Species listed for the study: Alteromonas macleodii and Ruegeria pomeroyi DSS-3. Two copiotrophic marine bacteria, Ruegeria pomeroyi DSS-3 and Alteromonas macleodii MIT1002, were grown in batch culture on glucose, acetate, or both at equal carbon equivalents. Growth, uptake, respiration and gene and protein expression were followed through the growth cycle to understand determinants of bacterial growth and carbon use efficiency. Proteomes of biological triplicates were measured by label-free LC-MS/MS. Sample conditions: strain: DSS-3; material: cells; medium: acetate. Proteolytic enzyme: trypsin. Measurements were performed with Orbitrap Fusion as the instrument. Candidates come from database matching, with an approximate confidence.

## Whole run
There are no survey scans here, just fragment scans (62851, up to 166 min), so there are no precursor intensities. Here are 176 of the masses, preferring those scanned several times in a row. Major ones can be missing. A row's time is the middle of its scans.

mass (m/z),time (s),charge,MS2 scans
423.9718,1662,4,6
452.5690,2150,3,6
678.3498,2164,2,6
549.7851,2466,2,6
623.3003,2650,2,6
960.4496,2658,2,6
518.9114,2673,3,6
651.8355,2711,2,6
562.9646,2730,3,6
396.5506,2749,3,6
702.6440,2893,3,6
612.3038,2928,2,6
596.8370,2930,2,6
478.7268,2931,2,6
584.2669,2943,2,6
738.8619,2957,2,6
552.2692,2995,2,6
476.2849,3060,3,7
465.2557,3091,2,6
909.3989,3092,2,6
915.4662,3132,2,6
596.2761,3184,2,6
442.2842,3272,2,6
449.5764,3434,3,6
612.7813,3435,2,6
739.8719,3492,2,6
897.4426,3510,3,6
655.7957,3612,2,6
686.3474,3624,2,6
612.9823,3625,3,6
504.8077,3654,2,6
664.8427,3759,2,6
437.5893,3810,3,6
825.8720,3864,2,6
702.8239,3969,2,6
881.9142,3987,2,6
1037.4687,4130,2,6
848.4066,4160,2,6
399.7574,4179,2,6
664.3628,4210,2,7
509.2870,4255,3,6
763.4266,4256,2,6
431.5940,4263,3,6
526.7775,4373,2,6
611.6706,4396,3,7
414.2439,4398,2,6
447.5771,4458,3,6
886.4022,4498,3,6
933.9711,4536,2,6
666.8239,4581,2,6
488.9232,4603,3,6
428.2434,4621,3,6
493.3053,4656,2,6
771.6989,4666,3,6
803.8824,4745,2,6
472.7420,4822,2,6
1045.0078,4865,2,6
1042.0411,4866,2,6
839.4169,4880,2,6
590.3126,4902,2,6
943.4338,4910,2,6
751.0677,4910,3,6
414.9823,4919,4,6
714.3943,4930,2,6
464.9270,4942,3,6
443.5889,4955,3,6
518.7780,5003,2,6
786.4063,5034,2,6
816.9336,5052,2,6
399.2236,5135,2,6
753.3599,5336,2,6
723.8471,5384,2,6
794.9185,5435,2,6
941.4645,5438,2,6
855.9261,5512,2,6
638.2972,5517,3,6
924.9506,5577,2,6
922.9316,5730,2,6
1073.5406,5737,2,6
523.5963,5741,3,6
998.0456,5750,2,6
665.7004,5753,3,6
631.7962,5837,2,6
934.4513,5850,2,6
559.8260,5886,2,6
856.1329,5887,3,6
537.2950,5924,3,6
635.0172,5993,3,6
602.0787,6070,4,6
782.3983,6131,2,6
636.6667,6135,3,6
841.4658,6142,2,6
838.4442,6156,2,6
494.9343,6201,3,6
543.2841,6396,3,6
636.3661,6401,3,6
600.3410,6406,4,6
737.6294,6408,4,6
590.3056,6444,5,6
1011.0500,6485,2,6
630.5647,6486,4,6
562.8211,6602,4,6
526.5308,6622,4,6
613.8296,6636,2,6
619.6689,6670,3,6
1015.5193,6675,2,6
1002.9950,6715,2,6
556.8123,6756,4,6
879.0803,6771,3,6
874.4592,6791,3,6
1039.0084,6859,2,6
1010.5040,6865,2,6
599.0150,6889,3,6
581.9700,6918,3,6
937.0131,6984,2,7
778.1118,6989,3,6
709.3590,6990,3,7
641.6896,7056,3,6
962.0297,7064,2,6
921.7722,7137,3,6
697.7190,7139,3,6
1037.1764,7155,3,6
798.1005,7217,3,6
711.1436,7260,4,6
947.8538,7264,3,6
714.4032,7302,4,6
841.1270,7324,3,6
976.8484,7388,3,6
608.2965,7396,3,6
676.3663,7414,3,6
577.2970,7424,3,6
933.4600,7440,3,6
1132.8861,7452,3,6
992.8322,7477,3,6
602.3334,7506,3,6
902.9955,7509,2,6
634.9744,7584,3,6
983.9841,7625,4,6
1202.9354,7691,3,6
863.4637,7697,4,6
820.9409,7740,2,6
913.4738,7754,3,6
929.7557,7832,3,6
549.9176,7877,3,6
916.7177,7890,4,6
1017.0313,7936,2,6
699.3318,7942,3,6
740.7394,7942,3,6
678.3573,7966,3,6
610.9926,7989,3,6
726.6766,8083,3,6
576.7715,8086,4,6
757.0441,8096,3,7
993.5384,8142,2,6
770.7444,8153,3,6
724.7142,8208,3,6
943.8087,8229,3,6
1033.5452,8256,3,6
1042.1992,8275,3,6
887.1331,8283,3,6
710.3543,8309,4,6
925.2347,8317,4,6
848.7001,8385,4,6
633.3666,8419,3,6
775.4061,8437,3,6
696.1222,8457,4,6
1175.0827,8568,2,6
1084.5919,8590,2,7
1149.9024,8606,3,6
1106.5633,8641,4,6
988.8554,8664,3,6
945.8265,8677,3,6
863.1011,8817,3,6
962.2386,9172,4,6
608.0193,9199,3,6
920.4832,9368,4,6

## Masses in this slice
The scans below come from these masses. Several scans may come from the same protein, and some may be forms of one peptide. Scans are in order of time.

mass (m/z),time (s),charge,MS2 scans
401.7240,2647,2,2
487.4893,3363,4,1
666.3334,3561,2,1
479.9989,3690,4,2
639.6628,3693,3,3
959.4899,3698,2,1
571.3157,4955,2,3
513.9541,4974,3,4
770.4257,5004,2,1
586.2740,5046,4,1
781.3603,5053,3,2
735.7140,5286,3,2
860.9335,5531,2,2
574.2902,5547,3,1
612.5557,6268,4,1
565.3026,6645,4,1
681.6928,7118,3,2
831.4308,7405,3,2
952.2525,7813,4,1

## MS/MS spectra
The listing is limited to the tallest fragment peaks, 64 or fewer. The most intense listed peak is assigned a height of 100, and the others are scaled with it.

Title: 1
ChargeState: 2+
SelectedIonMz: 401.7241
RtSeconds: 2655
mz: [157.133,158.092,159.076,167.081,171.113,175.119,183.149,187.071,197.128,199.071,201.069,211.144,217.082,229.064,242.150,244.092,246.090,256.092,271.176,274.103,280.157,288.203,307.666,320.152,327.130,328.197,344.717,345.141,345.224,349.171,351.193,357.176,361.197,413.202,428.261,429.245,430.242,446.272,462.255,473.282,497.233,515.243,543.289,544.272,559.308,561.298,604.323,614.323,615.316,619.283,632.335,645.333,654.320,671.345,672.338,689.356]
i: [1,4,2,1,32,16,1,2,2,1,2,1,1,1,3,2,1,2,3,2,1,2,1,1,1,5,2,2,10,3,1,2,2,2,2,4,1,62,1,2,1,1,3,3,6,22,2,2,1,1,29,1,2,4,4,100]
Putative IDs:
#1 LGADTGLR, confident
Fragment annotation: 175.119 [y1], 288.203 [y2], 345.224 [y3], 446.272 [y4], 561.298 [y5], 632.335 [y6], 689.356 [y7], 171.113 [b2], 242.150 [b3], 357.176 [b4], 515.243 [b6], 158.092 [y1-17], 271.176 [y2-17], 328.197 [y3-17], 428.261 [y4-18], 429.245 [y4-17], 543.289 [y5-18], 544.272 [y5-17], 614.323 [y6-18], 307.666 [y6-18(2+)], 671.345 [y7-18], 497.233 [b6-18], 159.076 [int TG], 187.071 [int AD], 199.071 [int DT-18], 217.082 [int DT], 244.092 [int GAD], 256.092 [int DTG-18], 274.103 [int DTG], 345.141 [int GADT]

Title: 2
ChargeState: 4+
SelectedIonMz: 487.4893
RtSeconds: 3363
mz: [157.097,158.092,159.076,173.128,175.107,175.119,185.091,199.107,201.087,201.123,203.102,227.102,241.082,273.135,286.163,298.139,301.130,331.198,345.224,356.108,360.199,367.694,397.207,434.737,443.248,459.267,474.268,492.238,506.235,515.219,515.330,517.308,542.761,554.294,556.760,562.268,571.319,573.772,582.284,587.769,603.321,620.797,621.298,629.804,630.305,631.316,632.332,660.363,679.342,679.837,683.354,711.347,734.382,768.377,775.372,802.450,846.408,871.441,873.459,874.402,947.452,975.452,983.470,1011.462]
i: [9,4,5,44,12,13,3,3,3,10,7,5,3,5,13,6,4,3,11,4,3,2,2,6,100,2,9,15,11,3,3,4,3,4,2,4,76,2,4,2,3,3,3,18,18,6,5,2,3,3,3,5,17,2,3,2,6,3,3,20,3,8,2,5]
Putative IDs:
#1 TTGADDRPVYHYPEAVR, probable
Fragment annotation: 175.119 [y1], 345.224 [y3], 474.268 [y4], 571.319 [y5], 286.163 [y5(2+)], 734.382 [y6], 367.694 [y6(2+)], 871.441 [y7], 582.284 [y15(3+)], 203.102 [b2], 158.092 [y1-17], 554.294 [y5-17], 185.091 [b2-18], 175.107 [a2], 298.139 [int PEA], 397.207 [int PEAV]

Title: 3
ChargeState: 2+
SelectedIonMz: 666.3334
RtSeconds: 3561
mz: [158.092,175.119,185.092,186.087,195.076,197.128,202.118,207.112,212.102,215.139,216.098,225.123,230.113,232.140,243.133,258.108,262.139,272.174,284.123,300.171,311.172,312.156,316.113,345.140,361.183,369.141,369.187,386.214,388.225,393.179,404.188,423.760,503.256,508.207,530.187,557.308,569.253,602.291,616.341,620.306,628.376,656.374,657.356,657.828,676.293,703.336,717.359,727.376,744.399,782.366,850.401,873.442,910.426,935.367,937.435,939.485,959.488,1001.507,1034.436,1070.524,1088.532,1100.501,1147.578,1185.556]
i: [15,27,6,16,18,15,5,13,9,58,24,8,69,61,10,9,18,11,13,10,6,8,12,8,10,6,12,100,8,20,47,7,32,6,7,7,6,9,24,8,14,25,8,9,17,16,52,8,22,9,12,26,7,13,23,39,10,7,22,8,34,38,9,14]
Putative IDs:
#1 RAEISVPADMDK, probable
Fragment annotation: 262.139 [y2], 393.179 [y3], 508.207 [y4], 676.293 [y6], 557.308 [b5], 656.374 [b6], 939.485 [b9], 1070.524 [b10], 1185.556 [b11], 628.376 [a6], 657.828 [prec-17(2+)]
Looks chimeric with: EISQEQLVGDGR/2 at m/z 665.83, with 175.119 [y1], 232.140 [y2], 243.133 [b2], 404.188 [y4], 503.256 [y5], 616.341 [y6], 744.399 [y7], 873.442 [y8], 1088.532 [y10]

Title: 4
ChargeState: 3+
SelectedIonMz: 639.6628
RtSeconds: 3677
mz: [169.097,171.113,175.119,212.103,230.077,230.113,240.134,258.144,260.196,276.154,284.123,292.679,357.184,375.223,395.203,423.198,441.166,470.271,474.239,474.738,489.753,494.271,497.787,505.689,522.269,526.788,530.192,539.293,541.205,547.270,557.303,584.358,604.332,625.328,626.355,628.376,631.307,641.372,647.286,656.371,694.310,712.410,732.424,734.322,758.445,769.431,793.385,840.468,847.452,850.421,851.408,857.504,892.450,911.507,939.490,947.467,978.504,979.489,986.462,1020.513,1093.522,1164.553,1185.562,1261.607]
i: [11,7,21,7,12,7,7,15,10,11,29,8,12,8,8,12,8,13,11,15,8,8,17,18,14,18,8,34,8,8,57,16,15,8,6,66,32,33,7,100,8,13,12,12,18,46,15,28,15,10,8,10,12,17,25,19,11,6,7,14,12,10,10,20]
Against scan 3, the neutral mass is about 585.31 Da heavier. Shared peaks include that scan's b5, b6, b9 and b11. Shifted by that mass: scan 3's y2 to 847.452 (y7 here), y3 to 978.504 (y8 here), y4 to 1093.522 (y9 here), y6 to 1261.607 (y11 here).
Putative IDs:
#1 RAEISVPADMDKTQVEK, confident
Fragment annotation: 276.154 [y2], 375.223 [y3], 604.332 [y5], 732.424 [y6], 847.452 [y7], 978.504 [y8], 489.753 [y8(2+)], 1093.522 [y9], 547.270 [y9(2+)], 1164.553 [y10], 1261.607 [y11], 631.307 [y11(2+)], 357.184 [b3], 470.271 [b4], 557.303 [b5], 656.371 [b6], 939.490 [b9], 1185.562 [b11], 258.144 [y2-18], 539.293 [b5-18], 628.376 [a6], 284.123 [int PAD], 530.192 [int PADMD]

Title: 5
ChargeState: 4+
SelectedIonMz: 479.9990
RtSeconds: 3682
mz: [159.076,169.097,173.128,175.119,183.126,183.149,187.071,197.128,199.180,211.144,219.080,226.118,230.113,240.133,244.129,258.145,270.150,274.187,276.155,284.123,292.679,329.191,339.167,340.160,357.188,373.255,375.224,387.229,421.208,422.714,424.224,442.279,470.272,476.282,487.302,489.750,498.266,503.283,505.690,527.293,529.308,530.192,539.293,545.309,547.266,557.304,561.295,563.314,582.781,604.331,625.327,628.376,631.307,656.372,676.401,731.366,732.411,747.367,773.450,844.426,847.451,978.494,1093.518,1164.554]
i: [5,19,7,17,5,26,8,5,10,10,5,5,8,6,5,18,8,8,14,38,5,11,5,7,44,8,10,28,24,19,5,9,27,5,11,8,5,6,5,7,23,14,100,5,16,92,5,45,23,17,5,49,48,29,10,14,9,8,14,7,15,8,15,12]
Same neutral mass as scan 4, in a different charge state and at about the same time. The peaks in common include scan 4's y5, y7, y8, y8(2+), y9, y9(2+), y10 and y11(2+).
Putative IDs:
#1 RAEISVPADMDKTQVEK, confident
Fragment annotation: 276.155 [y2], 375.224 [y3], 503.283 [y4], 604.331 [y5], 847.451 [y7], 978.494 [y8], 489.750 [y8(2+)], 1093.518 [y9], 547.266 [y9(2+)], 1164.554 [y10], 582.781 [y10(2+)], 631.307 [y11(2+)], 421.208 [y11(3+)], 357.188 [b3], 470.272 [b4], 557.304 [b5], 656.372 [b6], 258.145 [y2-18], 340.160 [b3-17], 539.293 [b5-18], 270.150 [b5-18(2+)], 329.191 [a3], 442.279 [a4], 529.308 [a5], 628.376 [a6], 159.076 [int AD-28], 169.097 [int PA], 187.071 [int AD], 197.128 [int VP], 230.113 [int TQ], 244.129 [int DK], 284.123 [int PAD], 530.192 [int PADMD]

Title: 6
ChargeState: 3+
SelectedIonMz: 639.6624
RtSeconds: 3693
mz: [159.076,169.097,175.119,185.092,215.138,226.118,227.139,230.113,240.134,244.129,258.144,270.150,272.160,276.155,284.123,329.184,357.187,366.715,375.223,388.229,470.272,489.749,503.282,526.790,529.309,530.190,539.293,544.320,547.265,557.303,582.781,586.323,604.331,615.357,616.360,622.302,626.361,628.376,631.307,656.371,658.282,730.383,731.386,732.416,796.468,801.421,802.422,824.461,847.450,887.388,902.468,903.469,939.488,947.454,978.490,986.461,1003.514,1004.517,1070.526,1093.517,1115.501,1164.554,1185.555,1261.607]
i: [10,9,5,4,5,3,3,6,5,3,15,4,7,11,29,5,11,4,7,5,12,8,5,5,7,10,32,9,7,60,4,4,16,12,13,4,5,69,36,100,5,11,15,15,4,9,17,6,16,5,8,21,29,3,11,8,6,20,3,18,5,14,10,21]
The same precursor as scan 4 and at about the same time. Shared peaks include that scan's y7, y8, y8(2+), y9, y9(2+), y10, y11 and y11(2+).
Putative IDs:
#1 RAEISVPADMDKTQVEK, confident
Fragment annotation: 276.155 [y2], 375.223 [y3], 503.282 [y4], 604.331 [y5], 366.715 [y6(2+)], 847.450 [y7], 978.490 [y8], 489.749 [y8(2+)], 1093.517 [y9], 547.265 [y9(2+)], 1164.554 [y10], 582.781 [y10(2+)], 1261.607 [y11], 631.307 [y11(2+)], 357.187 [b3], 470.272 [b4], 557.303 [b5], 656.371 [b6], 824.461 [b8], 939.488 [b9], 1070.526 [b10], 1185.555 [b11], 258.144 [y2-18], 586.323 [y5-18], 622.302 [y11-18(2+)], 539.293 [b5-18], 270.150 [b5-18(2+)], 529.309 [a5], 628.376 [a6], 796.468 [a8], 169.097 [int PA], 230.113 [int TQ], 244.129 [int DK], 284.123 [int PAD], 329.184 [int TQV], 530.190 [int PADMD], 658.282 [int PADMDK]

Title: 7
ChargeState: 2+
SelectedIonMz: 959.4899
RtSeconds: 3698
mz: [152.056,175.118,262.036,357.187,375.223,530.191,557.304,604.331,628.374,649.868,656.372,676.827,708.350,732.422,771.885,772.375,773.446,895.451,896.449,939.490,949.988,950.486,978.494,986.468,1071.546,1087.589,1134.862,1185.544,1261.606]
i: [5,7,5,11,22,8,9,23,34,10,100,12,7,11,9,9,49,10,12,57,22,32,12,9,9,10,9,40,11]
Putative IDs:
#1 RAEISVPADMDKTQVEK at M+1, probable
Fragment annotation: 375.223 [y3], 604.331 [y5], 732.422 [y6], 978.494 [y8], 1261.606 [y11], 357.187 [b3], 557.304 [b5], 656.372 [b6], 939.490 [b9], 1185.544 [b11], 771.885 [b14(2+)], 772.375 [y14-17(2+)], 628.374 [a6], 949.988 [prec-18(2+)], 950.486 [prec-17(2+)], 530.191 [int PADMD]

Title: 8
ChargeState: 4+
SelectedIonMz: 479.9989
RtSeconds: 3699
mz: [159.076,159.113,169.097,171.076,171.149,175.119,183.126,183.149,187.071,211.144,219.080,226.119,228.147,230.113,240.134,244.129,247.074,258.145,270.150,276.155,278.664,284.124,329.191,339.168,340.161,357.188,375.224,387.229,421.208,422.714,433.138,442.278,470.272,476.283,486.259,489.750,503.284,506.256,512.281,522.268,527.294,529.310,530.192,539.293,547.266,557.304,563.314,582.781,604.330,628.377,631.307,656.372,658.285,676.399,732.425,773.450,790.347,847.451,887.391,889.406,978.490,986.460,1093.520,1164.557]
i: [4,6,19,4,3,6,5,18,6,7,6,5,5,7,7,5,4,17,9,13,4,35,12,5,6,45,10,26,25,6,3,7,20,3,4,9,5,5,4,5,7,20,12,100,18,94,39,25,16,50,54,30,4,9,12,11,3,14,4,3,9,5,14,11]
Same neutral mass as scan 4, at another charge and at about the same time. The peaks in common include that scan's y6, y7, y8, y8(2+), y9, y9(2+), y10 and y11(2+).
Putative IDs:
#1 RAEISVPADMDKTQVEK, confident
Fragment annotation: 276.155 [y2], 375.224 [y3], 503.284 [y4], 604.330 [y5], 732.425 [y6], 847.451 [y7], 978.490 [y8], 489.750 [y8(2+)], 1093.520 [y9], 547.266 [y9(2+)], 1164.557 [y10], 582.781 [y10(2+)], 631.307 [y11(2+)], 421.208 [y11(3+)], 228.147 [b2], 357.188 [b3], 470.272 [b4], 557.304 [b5], 656.372 [b6], 258.145 [y2-18], 486.259 [y4-17], 340.161 [b3-17], 539.293 [b5-18], 270.150 [b5-18(2+)], 329.191 [a3], 442.278 [a4], 529.310 [a5], 628.377 [a6], 159.076 [int AD-28], 169.097 [int PA], 187.071 [int AD], 219.080 [int DM-28], 230.113 [int TQ], 244.129 [int DK], 247.074 [int DM], 284.124 [int PAD], 433.138 [int ADMD], 530.192 [int PADMD], 658.285 [int PADMDK]

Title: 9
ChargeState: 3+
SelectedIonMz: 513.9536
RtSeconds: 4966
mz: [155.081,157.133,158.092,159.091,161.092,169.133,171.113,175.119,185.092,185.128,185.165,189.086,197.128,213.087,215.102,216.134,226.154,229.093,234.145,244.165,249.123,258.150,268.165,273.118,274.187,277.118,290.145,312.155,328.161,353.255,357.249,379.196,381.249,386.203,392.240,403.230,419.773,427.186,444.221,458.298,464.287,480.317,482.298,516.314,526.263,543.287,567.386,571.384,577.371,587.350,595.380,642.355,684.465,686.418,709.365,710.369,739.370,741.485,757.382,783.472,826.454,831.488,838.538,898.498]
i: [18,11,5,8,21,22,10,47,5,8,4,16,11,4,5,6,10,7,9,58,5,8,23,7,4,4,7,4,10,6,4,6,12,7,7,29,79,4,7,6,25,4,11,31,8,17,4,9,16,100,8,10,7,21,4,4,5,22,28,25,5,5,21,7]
Putative IDs:
#1 SKNNVVDPVAIIDR, confident
Fragment annotation: 175.119 [y1], 290.145 [y2], 403.230 [y3], 516.314 [y4], 587.350 [y5], 686.418 [y6], 783.472 [y7], 392.240 [y7(2+)], 898.498 [y8], 216.134 [b2], 444.221 [b4], 543.287 [b5], 642.355 [b6], 757.382 [b7], 379.196 [b7(2+)], 158.092 [y1-17], 273.118 [y2-17], 386.203 [y3-17], 526.263 [b5-17], 739.370 [b7-18], 157.133 [int AI-28], 169.133 [int PV-28], 171.113 [int VA], 185.092 [int DP-28], 185.128 [int AI], 197.128 [int PV], 213.087 [int DP], 215.102 [int VD], 229.093 [int NN], 268.165 [int PVA], 312.155 [int VDP], 328.161 [int NNV], 381.249 [int PVAI]

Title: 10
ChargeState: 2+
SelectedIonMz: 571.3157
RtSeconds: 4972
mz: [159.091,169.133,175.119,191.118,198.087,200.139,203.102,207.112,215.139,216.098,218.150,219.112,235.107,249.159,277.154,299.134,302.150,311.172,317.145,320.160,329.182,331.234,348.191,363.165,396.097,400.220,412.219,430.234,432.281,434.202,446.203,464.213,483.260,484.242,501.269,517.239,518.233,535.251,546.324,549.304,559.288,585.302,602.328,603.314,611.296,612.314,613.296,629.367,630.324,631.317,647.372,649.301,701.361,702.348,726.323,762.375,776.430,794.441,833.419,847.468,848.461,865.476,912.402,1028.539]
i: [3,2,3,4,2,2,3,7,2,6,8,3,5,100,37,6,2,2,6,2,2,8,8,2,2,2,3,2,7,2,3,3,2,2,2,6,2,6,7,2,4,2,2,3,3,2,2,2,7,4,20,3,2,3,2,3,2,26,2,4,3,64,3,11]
Putative IDs:
#1 LYAFTNTLAK, confident
Fragment annotation: 218.150 [y2], 331.234 [y3], 432.281 [y4], 546.324 [y5], 647.372 [y6], 794.441 [y7], 865.476 [y8], 1028.539 [y9], 277.154 [b2], 348.191 [b3], 200.139 [y2-18], 629.367 [y6-18], 776.430 [y7-18], 847.468 [y8-18], 249.159 [a2], 191.118 [int AF-28], 198.087 [int TN-18], 207.112 [int YA-28], 215.139 [int TL], 216.098 [int TN], 219.112 [int AF], 235.107 [int YA], 299.134 [int TNT-18], 302.150 [int AFT-18], 311.172 [int NTL-18], 317.145 [int TNT], 320.160 [int AFT], 329.182 [int NTL], 363.165 [int FTN], 400.220 [int NTLA], 434.202 [int AFTN], 464.213 [int FTNT]

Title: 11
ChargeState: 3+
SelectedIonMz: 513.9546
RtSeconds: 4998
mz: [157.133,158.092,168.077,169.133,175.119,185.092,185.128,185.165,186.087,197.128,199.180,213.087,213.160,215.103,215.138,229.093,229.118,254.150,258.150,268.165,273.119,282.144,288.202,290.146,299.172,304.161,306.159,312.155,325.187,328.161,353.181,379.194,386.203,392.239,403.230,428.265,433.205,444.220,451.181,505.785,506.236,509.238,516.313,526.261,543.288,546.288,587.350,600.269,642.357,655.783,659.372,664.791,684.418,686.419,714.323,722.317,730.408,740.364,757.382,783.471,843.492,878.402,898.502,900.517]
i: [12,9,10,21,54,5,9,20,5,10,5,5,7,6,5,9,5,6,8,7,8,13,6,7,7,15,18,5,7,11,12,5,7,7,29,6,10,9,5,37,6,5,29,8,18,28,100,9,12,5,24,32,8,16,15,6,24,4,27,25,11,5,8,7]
Same precursor as scan 9. Shared peaks include that scan's y2, y3, y4, y5, y6, y7, y7(2+) and y8.
Putative IDs:
#1 SKNNVVDPVAIIDR, confident
Fragment annotation: 175.119 [y1], 290.146 [y2], 403.230 [y3], 516.313 [y4], 587.350 [y5], 686.419 [y6], 783.471 [y7], 392.239 [y7(2+)], 898.502 [y8], 444.220 [b4], 543.288 [b5], 642.357 [b6], 757.382 [b7], 379.194 [b7(2+)], 158.092 [y1-17], 273.119 [y2-17], 386.203 [y3-17], 526.261 [b5-17], 157.133 [int AI-28], 169.133 [int PV-28], 185.092 [int DP-28], 185.128 [int AI], 197.128 [int PV], 213.087 [int DP], 215.103 [int VD], 229.093 [int NN], 229.118 [int ID], 268.165 [int PVA], 312.155 [int VDP], 328.161 [int NNV]

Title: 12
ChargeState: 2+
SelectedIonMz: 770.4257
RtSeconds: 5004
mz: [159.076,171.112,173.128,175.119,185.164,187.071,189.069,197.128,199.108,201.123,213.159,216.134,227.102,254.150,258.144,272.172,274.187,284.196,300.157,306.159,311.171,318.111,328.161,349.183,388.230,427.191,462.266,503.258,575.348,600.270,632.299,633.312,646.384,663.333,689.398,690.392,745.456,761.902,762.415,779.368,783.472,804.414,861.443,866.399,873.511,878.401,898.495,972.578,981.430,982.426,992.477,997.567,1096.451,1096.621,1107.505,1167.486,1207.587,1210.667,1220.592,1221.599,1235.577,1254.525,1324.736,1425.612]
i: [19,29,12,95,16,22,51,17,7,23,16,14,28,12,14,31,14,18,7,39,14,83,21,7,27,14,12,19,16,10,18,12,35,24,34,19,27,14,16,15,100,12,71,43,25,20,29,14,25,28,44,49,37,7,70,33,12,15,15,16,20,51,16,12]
The same neutral mass as scan 9, in a different charge state. Shared peaks include that scan's b2, y1, y7 and y8.
Putative IDs:
#1 SKNNVVDPVAIIDR, confident
Fragment annotation: 175.119 [y1], 783.472 [y7], 898.495 [y8], 997.567 [y9], 1096.621 [y10], 1210.667 [y11], 1324.736 [y12], 216.134 [b2], 199.108 [b2-17], 427.191 [b4-17], 761.902 [prec-17(2+)], 284.196 [int VAI], 328.161 [int NNV]
Looks chimeric with: MGEIDMGDTNSIVR/2 at m/z 769.35, with 189.069 [b2], 274.187 [y2], 318.111 [b3], 689.398 [y6], 861.443 [y8], 992.477 [y9], 1107.505 [y10], 1220.592 [y11]

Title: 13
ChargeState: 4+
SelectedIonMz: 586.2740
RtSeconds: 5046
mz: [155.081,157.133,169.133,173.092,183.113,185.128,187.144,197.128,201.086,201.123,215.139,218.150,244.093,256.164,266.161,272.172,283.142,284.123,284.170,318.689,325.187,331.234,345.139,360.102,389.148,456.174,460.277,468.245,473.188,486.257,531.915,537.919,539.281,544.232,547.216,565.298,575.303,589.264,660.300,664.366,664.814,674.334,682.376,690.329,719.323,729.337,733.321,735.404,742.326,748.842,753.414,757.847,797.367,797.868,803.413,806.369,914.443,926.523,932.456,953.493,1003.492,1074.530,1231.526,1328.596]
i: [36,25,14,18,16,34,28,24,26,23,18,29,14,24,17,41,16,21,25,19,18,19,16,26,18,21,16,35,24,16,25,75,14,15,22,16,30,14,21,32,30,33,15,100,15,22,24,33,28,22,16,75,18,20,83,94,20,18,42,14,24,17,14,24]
Putative IDs:
#1 IAAMDSAAPGEGDDDLLREMHK, probable
Fragment annotation: 284.170 [y2], 926.523 [y7], 664.814 [y11(2+)], 729.337 [y12(2+)], 757.847 [y13(2+)], 806.369 [y14(2+)], 537.919 [y14(3+)], 185.128 [b2], 256.164 [b3], 589.264 [b6], 660.300 [b7], 266.161 [y2-18], 748.842 [y13-18(2+)], 797.367 [y14-18(2+)], 157.133 [a2], 244.093 [int GEG], 284.123 [int PGE], 345.139 [int DSAA], 389.148 [int AAMD], 456.174 [int PGEGD], 797.868 [y14-18(2+) iso1]
Looks chimeric with: EVKEPVAAEIDDELAK/3 at m/z 585.97, with 218.150 [y2], 331.234 [y3], 460.277 [y4], 486.257 [b4], 575.303 [y5], 682.376 [b6], 690.329 [y6], 753.414 [b7], 803.413 [y7], 932.456 [y8], 953.493 [b9], 1003.492 [y9], 1074.530 [y10]

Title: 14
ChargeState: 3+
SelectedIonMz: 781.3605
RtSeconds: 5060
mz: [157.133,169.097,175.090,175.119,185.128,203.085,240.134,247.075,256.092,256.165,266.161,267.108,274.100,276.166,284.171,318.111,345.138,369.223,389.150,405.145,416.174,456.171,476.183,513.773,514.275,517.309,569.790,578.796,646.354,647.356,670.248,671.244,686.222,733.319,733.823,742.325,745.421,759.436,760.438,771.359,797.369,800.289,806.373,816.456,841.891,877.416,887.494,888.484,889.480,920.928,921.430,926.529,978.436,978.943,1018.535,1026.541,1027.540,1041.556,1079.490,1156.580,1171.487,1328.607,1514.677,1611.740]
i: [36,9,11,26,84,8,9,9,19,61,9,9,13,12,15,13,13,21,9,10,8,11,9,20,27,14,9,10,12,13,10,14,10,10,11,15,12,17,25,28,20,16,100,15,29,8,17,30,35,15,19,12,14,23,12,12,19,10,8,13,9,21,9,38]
The same neutral mass as scan 13, at another charge and at about the same time. Recurring here: that scan's b2, b3, y2, y7 and y14(2+).
Putative IDs:
#1 IAAMDSAAPGEGDDDLLREMHK, confident
Fragment annotation: 284.171 [y2], 926.529 [y7], 1041.556 [y8], 1156.580 [y9], 578.796 [y9(2+)], 1328.607 [y11], 1514.677 [y13], 1611.740 [y14], 806.373 [y14(2+)], 841.891 [y15(2+)], 877.416 [y16(2+)], 920.928 [y17(2+)], 978.436 [y18(2+)], 1079.490 [y20(2+)], 185.128 [b2], 256.165 [b3], 266.161 [y2-18], 569.790 [y9-18(2+)], 797.369 [y14-18(2+)], 157.133 [a2], 169.097 [int AP], 175.090 [int AM-28], 203.085 [int AM], 240.134 [int AAP], 247.075 [int MD], 318.111 [int AMD], 345.138 [int DSAA], 389.150 [int AAMD], 405.145 [int AMDS], 456.171 [int PGEGD], 921.430 [y17(2+) iso1], 978.943 [y18(2+) iso1]

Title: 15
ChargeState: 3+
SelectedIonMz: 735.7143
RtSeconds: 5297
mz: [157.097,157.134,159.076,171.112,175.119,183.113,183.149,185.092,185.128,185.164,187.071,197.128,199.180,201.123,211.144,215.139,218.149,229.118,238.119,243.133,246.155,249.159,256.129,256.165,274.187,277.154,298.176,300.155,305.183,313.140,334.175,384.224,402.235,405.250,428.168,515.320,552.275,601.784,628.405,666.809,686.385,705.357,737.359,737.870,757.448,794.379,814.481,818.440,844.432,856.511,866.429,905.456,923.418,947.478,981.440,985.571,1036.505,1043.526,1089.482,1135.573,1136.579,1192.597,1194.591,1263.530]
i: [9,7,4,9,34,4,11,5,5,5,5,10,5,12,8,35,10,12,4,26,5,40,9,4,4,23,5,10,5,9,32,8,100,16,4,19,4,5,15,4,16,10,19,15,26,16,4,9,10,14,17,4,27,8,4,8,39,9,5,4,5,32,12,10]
Putative IDs:
#1 LEGGKGYLEDGTEVEIIPSAK, confident
Fragment annotation: 218.149 [y2], 305.183 [y3], 402.235 [y4], 515.320 [y5], 628.405 [y6], 757.448 [y7], 856.511 [y8], 985.571 [y9], 243.133 [b2], 300.155 [b3], 705.357 [b7], 818.440 [b8], 947.478 [b9], 201.123 [y2-17], 384.224 [y4-18], 249.159 [y5-18(2+)], 601.784 [b12-18(2+)], 666.809 [b13-17(2+)], 215.139 [a2], 157.097 [int PS-28], 159.076 [int GT], 183.149 [int IP-28], 185.092 [int PS], 187.071 [int EG], 211.144 [int IP], 229.118 [int EV], 238.119 [int PSA-18], 256.129 [int PSA], 277.154 [int YL], 298.176 [int IPS], 334.175 [int GYL]

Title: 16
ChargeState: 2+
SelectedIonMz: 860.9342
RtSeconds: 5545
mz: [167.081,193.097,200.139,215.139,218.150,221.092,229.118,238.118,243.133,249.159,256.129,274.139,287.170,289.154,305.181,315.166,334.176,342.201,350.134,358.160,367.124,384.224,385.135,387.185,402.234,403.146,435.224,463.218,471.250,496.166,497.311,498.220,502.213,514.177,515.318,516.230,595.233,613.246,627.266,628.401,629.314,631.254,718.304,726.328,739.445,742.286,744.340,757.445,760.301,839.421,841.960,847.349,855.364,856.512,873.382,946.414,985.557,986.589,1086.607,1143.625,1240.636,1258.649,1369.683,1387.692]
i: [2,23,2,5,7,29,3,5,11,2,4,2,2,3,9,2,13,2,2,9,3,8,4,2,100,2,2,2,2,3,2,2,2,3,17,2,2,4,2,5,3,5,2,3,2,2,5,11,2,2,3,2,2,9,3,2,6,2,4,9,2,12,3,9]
Against scan 15, the neutral mass is about 484.27 Da lighter. The peaks in common include that scan's y2, y3, y4, y5, y6, y7, y8 and y9. Shifted by that mass: that scan's b7 to 221.092 (b2 here), b8 to 334.176 (b3 here), b9 to 463.218 (b4 here).
Putative IDs:
#1 GYLEDGTEVEIIPSAK, confident
Fragment annotation: 218.150 [y2], 305.181 [y3], 402.234 [y4], 515.318 [y5], 628.401 [y6], 757.445 [y7], 856.512 [y8], 985.557 [y9], 1086.607 [y10], 1143.625 [y11], 1258.649 [y12], 1387.692 [y13], 221.092 [b2], 334.176 [b3], 463.218 [b4], 200.139 [y2-18], 287.170 [y3-18], 384.224 [y4-18], 497.311 [y5-18], 1240.636 [y12-18], 1369.683 [y13-18], 718.304 [b7-18], 847.349 [b8-18], 946.414 [b9-18], 193.097 [a2], 435.224 [a4], 215.139 [int LE-28], 229.118 [int EV], 238.118 [int PSA-18], 243.133 [int LE], 256.129 [int PSA], 342.201 [int VEI], 358.160 [int LED], 387.185 [int GTEV], 403.146 [int EDGT]

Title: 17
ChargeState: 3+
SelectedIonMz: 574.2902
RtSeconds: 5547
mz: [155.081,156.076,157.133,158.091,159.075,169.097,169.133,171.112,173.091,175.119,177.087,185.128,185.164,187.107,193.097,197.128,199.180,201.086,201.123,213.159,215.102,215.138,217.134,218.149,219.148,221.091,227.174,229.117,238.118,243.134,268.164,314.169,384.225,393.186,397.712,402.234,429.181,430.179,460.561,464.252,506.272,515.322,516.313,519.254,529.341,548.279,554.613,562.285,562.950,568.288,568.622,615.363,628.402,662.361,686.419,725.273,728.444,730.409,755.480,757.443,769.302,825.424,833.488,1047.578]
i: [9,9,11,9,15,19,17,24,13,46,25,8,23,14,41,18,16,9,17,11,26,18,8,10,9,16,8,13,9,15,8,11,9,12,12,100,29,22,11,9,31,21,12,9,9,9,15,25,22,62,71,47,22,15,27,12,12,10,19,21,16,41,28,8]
Same neutral mass as scan 16, at another charge and at about the same time. Shared peaks include scan 16's b2, y2, y4, y5, y6 and y7.
Putative IDs:
#1 GYLEDGTEVEIIPSAK, probable
Fragment annotation: 218.149 [y2], 402.234 [y4], 515.322 [y5], 628.402 [y6], 757.443 [y7], 221.091 [b2], 201.123 [y2-17], 384.225 [y4-18], 193.097 [a2], 568.288 [prec-18(3+)], 568.622 [prec-17(3+)]
Looks chimeric with: VDVFAVQGALK/2 at m/z 573.83, with 215.102 [b2], 314.169 [b3], 516.313 [y5], 686.419 [y7], 833.488 [y8], 1047.578 [y10]

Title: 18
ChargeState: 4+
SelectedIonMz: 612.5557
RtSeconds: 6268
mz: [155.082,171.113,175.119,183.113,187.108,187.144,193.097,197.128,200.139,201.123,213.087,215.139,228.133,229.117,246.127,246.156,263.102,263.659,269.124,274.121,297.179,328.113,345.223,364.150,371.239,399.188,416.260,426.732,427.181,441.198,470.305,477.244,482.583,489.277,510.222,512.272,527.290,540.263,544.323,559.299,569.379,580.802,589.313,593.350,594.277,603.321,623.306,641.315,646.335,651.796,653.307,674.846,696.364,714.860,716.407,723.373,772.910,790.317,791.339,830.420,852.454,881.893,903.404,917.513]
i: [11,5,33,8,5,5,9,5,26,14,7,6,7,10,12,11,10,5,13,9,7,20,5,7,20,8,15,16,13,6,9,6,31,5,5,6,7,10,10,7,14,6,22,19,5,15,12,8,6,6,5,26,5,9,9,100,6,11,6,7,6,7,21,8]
Putative IDs:
#1 LPDDVTFDVPGNPLDRHPTWR, confident
Fragment annotation: 175.119 [y1], 559.299 [y4], 696.364 [y5], 852.454 [y6], 426.732 [y6(2+)], 589.313 [y9(2+)], 646.335 [y10(2+)], 674.846 [y11(2+)], 723.373 [y12(2+)], 482.583 [y12(3+)], 772.910 [y13(2+)], 830.420 [y14(2+)], 441.198 [b4], 540.263 [b5], 641.315 [b6], 903.404 [b8], 580.802 [y9-17(2+)], 714.860 [y12-17(2+)], 623.306 [b6-18], 512.272 [a5], 155.082 [int PG], 183.113 [int VT-18], 197.128 [int VP], 201.123 [int VT], 213.087 [int PD], 229.117 [int LD], 263.102 [int FD], 269.124 [int PGN], 328.113 [int PDD], 364.150 [int TFD], 427.181 [int PDDV]

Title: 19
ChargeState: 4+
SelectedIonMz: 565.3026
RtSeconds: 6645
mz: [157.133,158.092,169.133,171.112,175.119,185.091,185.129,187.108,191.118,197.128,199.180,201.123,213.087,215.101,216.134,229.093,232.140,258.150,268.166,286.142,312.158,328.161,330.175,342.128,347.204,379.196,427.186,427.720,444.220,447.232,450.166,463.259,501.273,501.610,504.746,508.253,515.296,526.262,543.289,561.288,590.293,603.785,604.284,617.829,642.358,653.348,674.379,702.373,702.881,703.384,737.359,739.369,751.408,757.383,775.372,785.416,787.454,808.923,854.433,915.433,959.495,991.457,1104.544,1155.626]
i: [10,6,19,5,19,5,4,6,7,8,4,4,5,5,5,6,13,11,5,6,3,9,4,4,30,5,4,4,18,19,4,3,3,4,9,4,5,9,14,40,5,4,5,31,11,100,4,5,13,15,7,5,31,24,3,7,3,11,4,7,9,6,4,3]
Against scan 11, the neutral mass is about 718.34 Da heavier. Recurring here: that scan's b4, b5, b6, b7, b7(2+) and y1. Moved by the same mass, divided by the ion's charge: that scan's y7(2+) to 751.408 (y14(2+) here).
Putative IDs:
#1 SKNNVVDPVAIIDRFGADTAR, confident
Fragment annotation: 175.119 [y1], 347.204 [y3], 590.293 [y6], 737.359 [y7], 447.232 [y8(2+)], 504.746 [y9(2+)], 561.288 [y10(2+)], 617.829 [y11(2+)], 653.348 [y12(2+)], 702.881 [y13(2+)], 751.408 [y14(2+)], 501.273 [y14(3+)], 808.923 [y15(2+)], 216.134 [b2], 330.175 [b3], 444.220 [b4], 543.289 [b5], 642.358 [b6], 757.383 [b7], 379.196 [b7(2+)], 854.433 [b8], 427.720 [b8(2+)], 158.092 [y1-17], 991.457 [y9-17], 1104.544 [y10-17], 526.262 [b5-17], 739.369 [b7-18], 515.296 [a5], 157.133 [int AI-28], 169.133 [int PV-28], 171.112 [int VA], 185.091 [int DP-28], 185.129 [int AI], 187.108 [int VD-28], 197.128 [int PV], 213.087 [int DP], 215.101 [int VD], 229.093 [int NN], 268.166 [int PVA], 312.158 [int VDP], 328.161 [int NNV], 501.610 [y14(3+) iso1], 703.384 [y13(2+) iso1]

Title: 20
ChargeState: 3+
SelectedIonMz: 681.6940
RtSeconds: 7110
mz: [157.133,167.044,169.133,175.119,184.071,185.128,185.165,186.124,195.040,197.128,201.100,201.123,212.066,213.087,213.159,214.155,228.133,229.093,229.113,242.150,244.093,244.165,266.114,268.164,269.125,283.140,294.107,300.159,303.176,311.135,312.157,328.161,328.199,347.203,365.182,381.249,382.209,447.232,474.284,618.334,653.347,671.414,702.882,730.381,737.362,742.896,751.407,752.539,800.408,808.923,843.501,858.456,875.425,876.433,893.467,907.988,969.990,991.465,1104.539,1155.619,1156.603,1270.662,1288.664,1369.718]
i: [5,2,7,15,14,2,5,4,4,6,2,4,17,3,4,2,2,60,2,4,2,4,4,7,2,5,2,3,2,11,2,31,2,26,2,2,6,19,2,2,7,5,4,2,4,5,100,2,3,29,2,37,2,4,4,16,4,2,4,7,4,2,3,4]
Relative to scan 19, this peptide measures about 215.12 Da lighter. The peaks in common include scan 19's y1, y3, y7, y8(2+), y12(2+), y13(2+), y14(2+) and y15(2+). Shifted by that mass: that scan's b4 to 229.093 (b2 here), b5 to 328.161 (b3 here).
Putative IDs:
#1 NNVVDPVAIIDRFGADTAR, confident
Fragment annotation: 175.119 [y1], 347.203 [y3], 737.362 [y7], 447.232 [y8(2+)], 653.347 [y12(2+)], 702.882 [y13(2+)], 751.407 [y14(2+)], 808.923 [y15(2+)], 858.456 [y16(2+)], 907.988 [y17(2+)], 229.093 [b2], 328.161 [b3], 876.433 [y8-17], 991.465 [y9-17], 1104.539 [y10-17], 1288.664 [y12-17], 742.896 [y14-17(2+)], 800.408 [y15-17(2+)], 212.066 [b2-17], 311.135 [b3-17], 201.100 [a2], 157.133 [int AI-28], 169.133 [int PV-28], 185.128 [int AI], 197.128 [int PV], 213.087 [int DP], 244.093 [int GAD], 268.164 [int PVA], 312.157 [int VDP], 381.249 [int PVAI]

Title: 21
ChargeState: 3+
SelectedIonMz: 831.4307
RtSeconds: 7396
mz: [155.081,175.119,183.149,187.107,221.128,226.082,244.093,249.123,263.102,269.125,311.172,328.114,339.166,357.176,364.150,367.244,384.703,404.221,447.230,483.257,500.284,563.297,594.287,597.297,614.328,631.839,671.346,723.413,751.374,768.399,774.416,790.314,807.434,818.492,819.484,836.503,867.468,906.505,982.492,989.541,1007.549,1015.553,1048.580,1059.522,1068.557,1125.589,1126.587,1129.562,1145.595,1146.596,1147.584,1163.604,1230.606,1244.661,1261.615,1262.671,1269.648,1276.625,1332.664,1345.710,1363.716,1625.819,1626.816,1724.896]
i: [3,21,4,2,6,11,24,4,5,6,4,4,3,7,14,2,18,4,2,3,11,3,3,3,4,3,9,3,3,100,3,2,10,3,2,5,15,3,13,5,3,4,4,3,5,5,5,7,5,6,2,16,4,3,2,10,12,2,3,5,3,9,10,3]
Putative IDs:
#1 ENLPIRLPDDVTFDVPGNPLDR, confident
Fragment annotation: 175.119 [y1], 500.284 [y4], 614.328 [y5], 671.346 [y6], 768.399 [y7], 384.703 [y7(2+)], 867.468 [y8], 982.492 [y9], 1129.562 [y10], 1230.606 [y11], 1068.557 [y19(2+)], 244.093 [b2], 357.176 [b3], 723.413 [b6], 836.503 [b7], 1048.580 [b9], 1163.604 [b10], 1262.671 [b11], 631.839 [b11(2+)], 1363.716 [b12], 1625.819 [b14], 1724.896 [b15], 483.257 [y4-17], 597.297 [y5-17], 751.374 [y7-17], 226.082 [b2-18], 339.166 [b3-18], 818.492 [b7-18], 1145.595 [b10-18], 1244.661 [b11-18], 1345.710 [b12-18], 155.081 [int PG], 221.128 [int TF-28], 249.123 [int TF], 263.102 [int FD], 269.125 [int PGN], 328.114 [int PDD], 364.150 [int TFD], 367.244 [int PIR], 594.287 [int PGNPLD], 1146.596 [b10-18 iso1], 1626.816 [b14 iso1]

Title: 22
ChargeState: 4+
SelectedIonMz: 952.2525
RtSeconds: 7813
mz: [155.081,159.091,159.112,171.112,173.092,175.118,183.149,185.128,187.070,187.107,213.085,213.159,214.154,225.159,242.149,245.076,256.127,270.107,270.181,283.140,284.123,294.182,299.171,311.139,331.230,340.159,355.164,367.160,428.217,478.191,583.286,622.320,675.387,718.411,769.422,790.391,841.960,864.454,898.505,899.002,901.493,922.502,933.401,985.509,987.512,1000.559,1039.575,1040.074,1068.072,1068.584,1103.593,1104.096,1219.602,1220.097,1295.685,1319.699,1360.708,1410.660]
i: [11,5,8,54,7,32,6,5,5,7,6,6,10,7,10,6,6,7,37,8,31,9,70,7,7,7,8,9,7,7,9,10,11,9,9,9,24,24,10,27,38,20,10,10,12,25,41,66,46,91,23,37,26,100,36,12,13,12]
Putative IDs: unidentified

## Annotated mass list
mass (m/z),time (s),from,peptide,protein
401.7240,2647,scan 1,LGADTGLR,leuS
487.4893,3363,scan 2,TTGADDRPVYHYPEAVR,leuS
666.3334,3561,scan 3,RAEISVPADMDK,leuS
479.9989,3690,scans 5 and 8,RAEISVPADMDKTQVEK,leuS
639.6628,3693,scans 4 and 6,RAEISVPADMDKTQVEK,leuS
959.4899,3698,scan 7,RAEISVPADMDKTQVEK at M+1,leuS
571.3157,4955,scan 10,LYAFTNTLAK,leuS
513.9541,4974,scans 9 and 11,SKNNVVDPVAIIDR,leuS
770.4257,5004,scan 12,SKNNVVDPVAIIDR,leuS
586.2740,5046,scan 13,IAAMDSAAPGEGDDDLLREMHK,leuS
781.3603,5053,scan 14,IAAMDSAAPGEGDDDLLREMHK,leuS
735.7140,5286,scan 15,LEGGKGYLEDGTEVEIIPSAK,leuS
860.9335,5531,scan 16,GYLEDGTEVEIIPSAK,leuS
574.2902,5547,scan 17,GYLEDGTEVEIIPSAK,leuS
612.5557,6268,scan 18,LPDDVTFDVPGNPLDRHPTWR,leuS
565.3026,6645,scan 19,SKNNVVDPVAIIDRFGADTAR,leuS
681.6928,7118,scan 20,NNVVDPVAIIDRFGADTAR,leuS
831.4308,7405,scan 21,ENLPIRLPDDVTFDVPGNPLDR,leuS
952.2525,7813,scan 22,unknown,-

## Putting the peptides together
- Scans 1, 2, 3, 4, 5, 6, 7, 8, 9, 10, 11, 12, 13, 14, 15, 16, 17, 18, 19, 20 and 21: 13 peptides of Leucine--tRNA ligase (leuS, Q5LMY0). These scans cover residues 303-310, 455-481, 586-623, 627-647, 684-705, 726-735 and 804-820 of its 852 residues.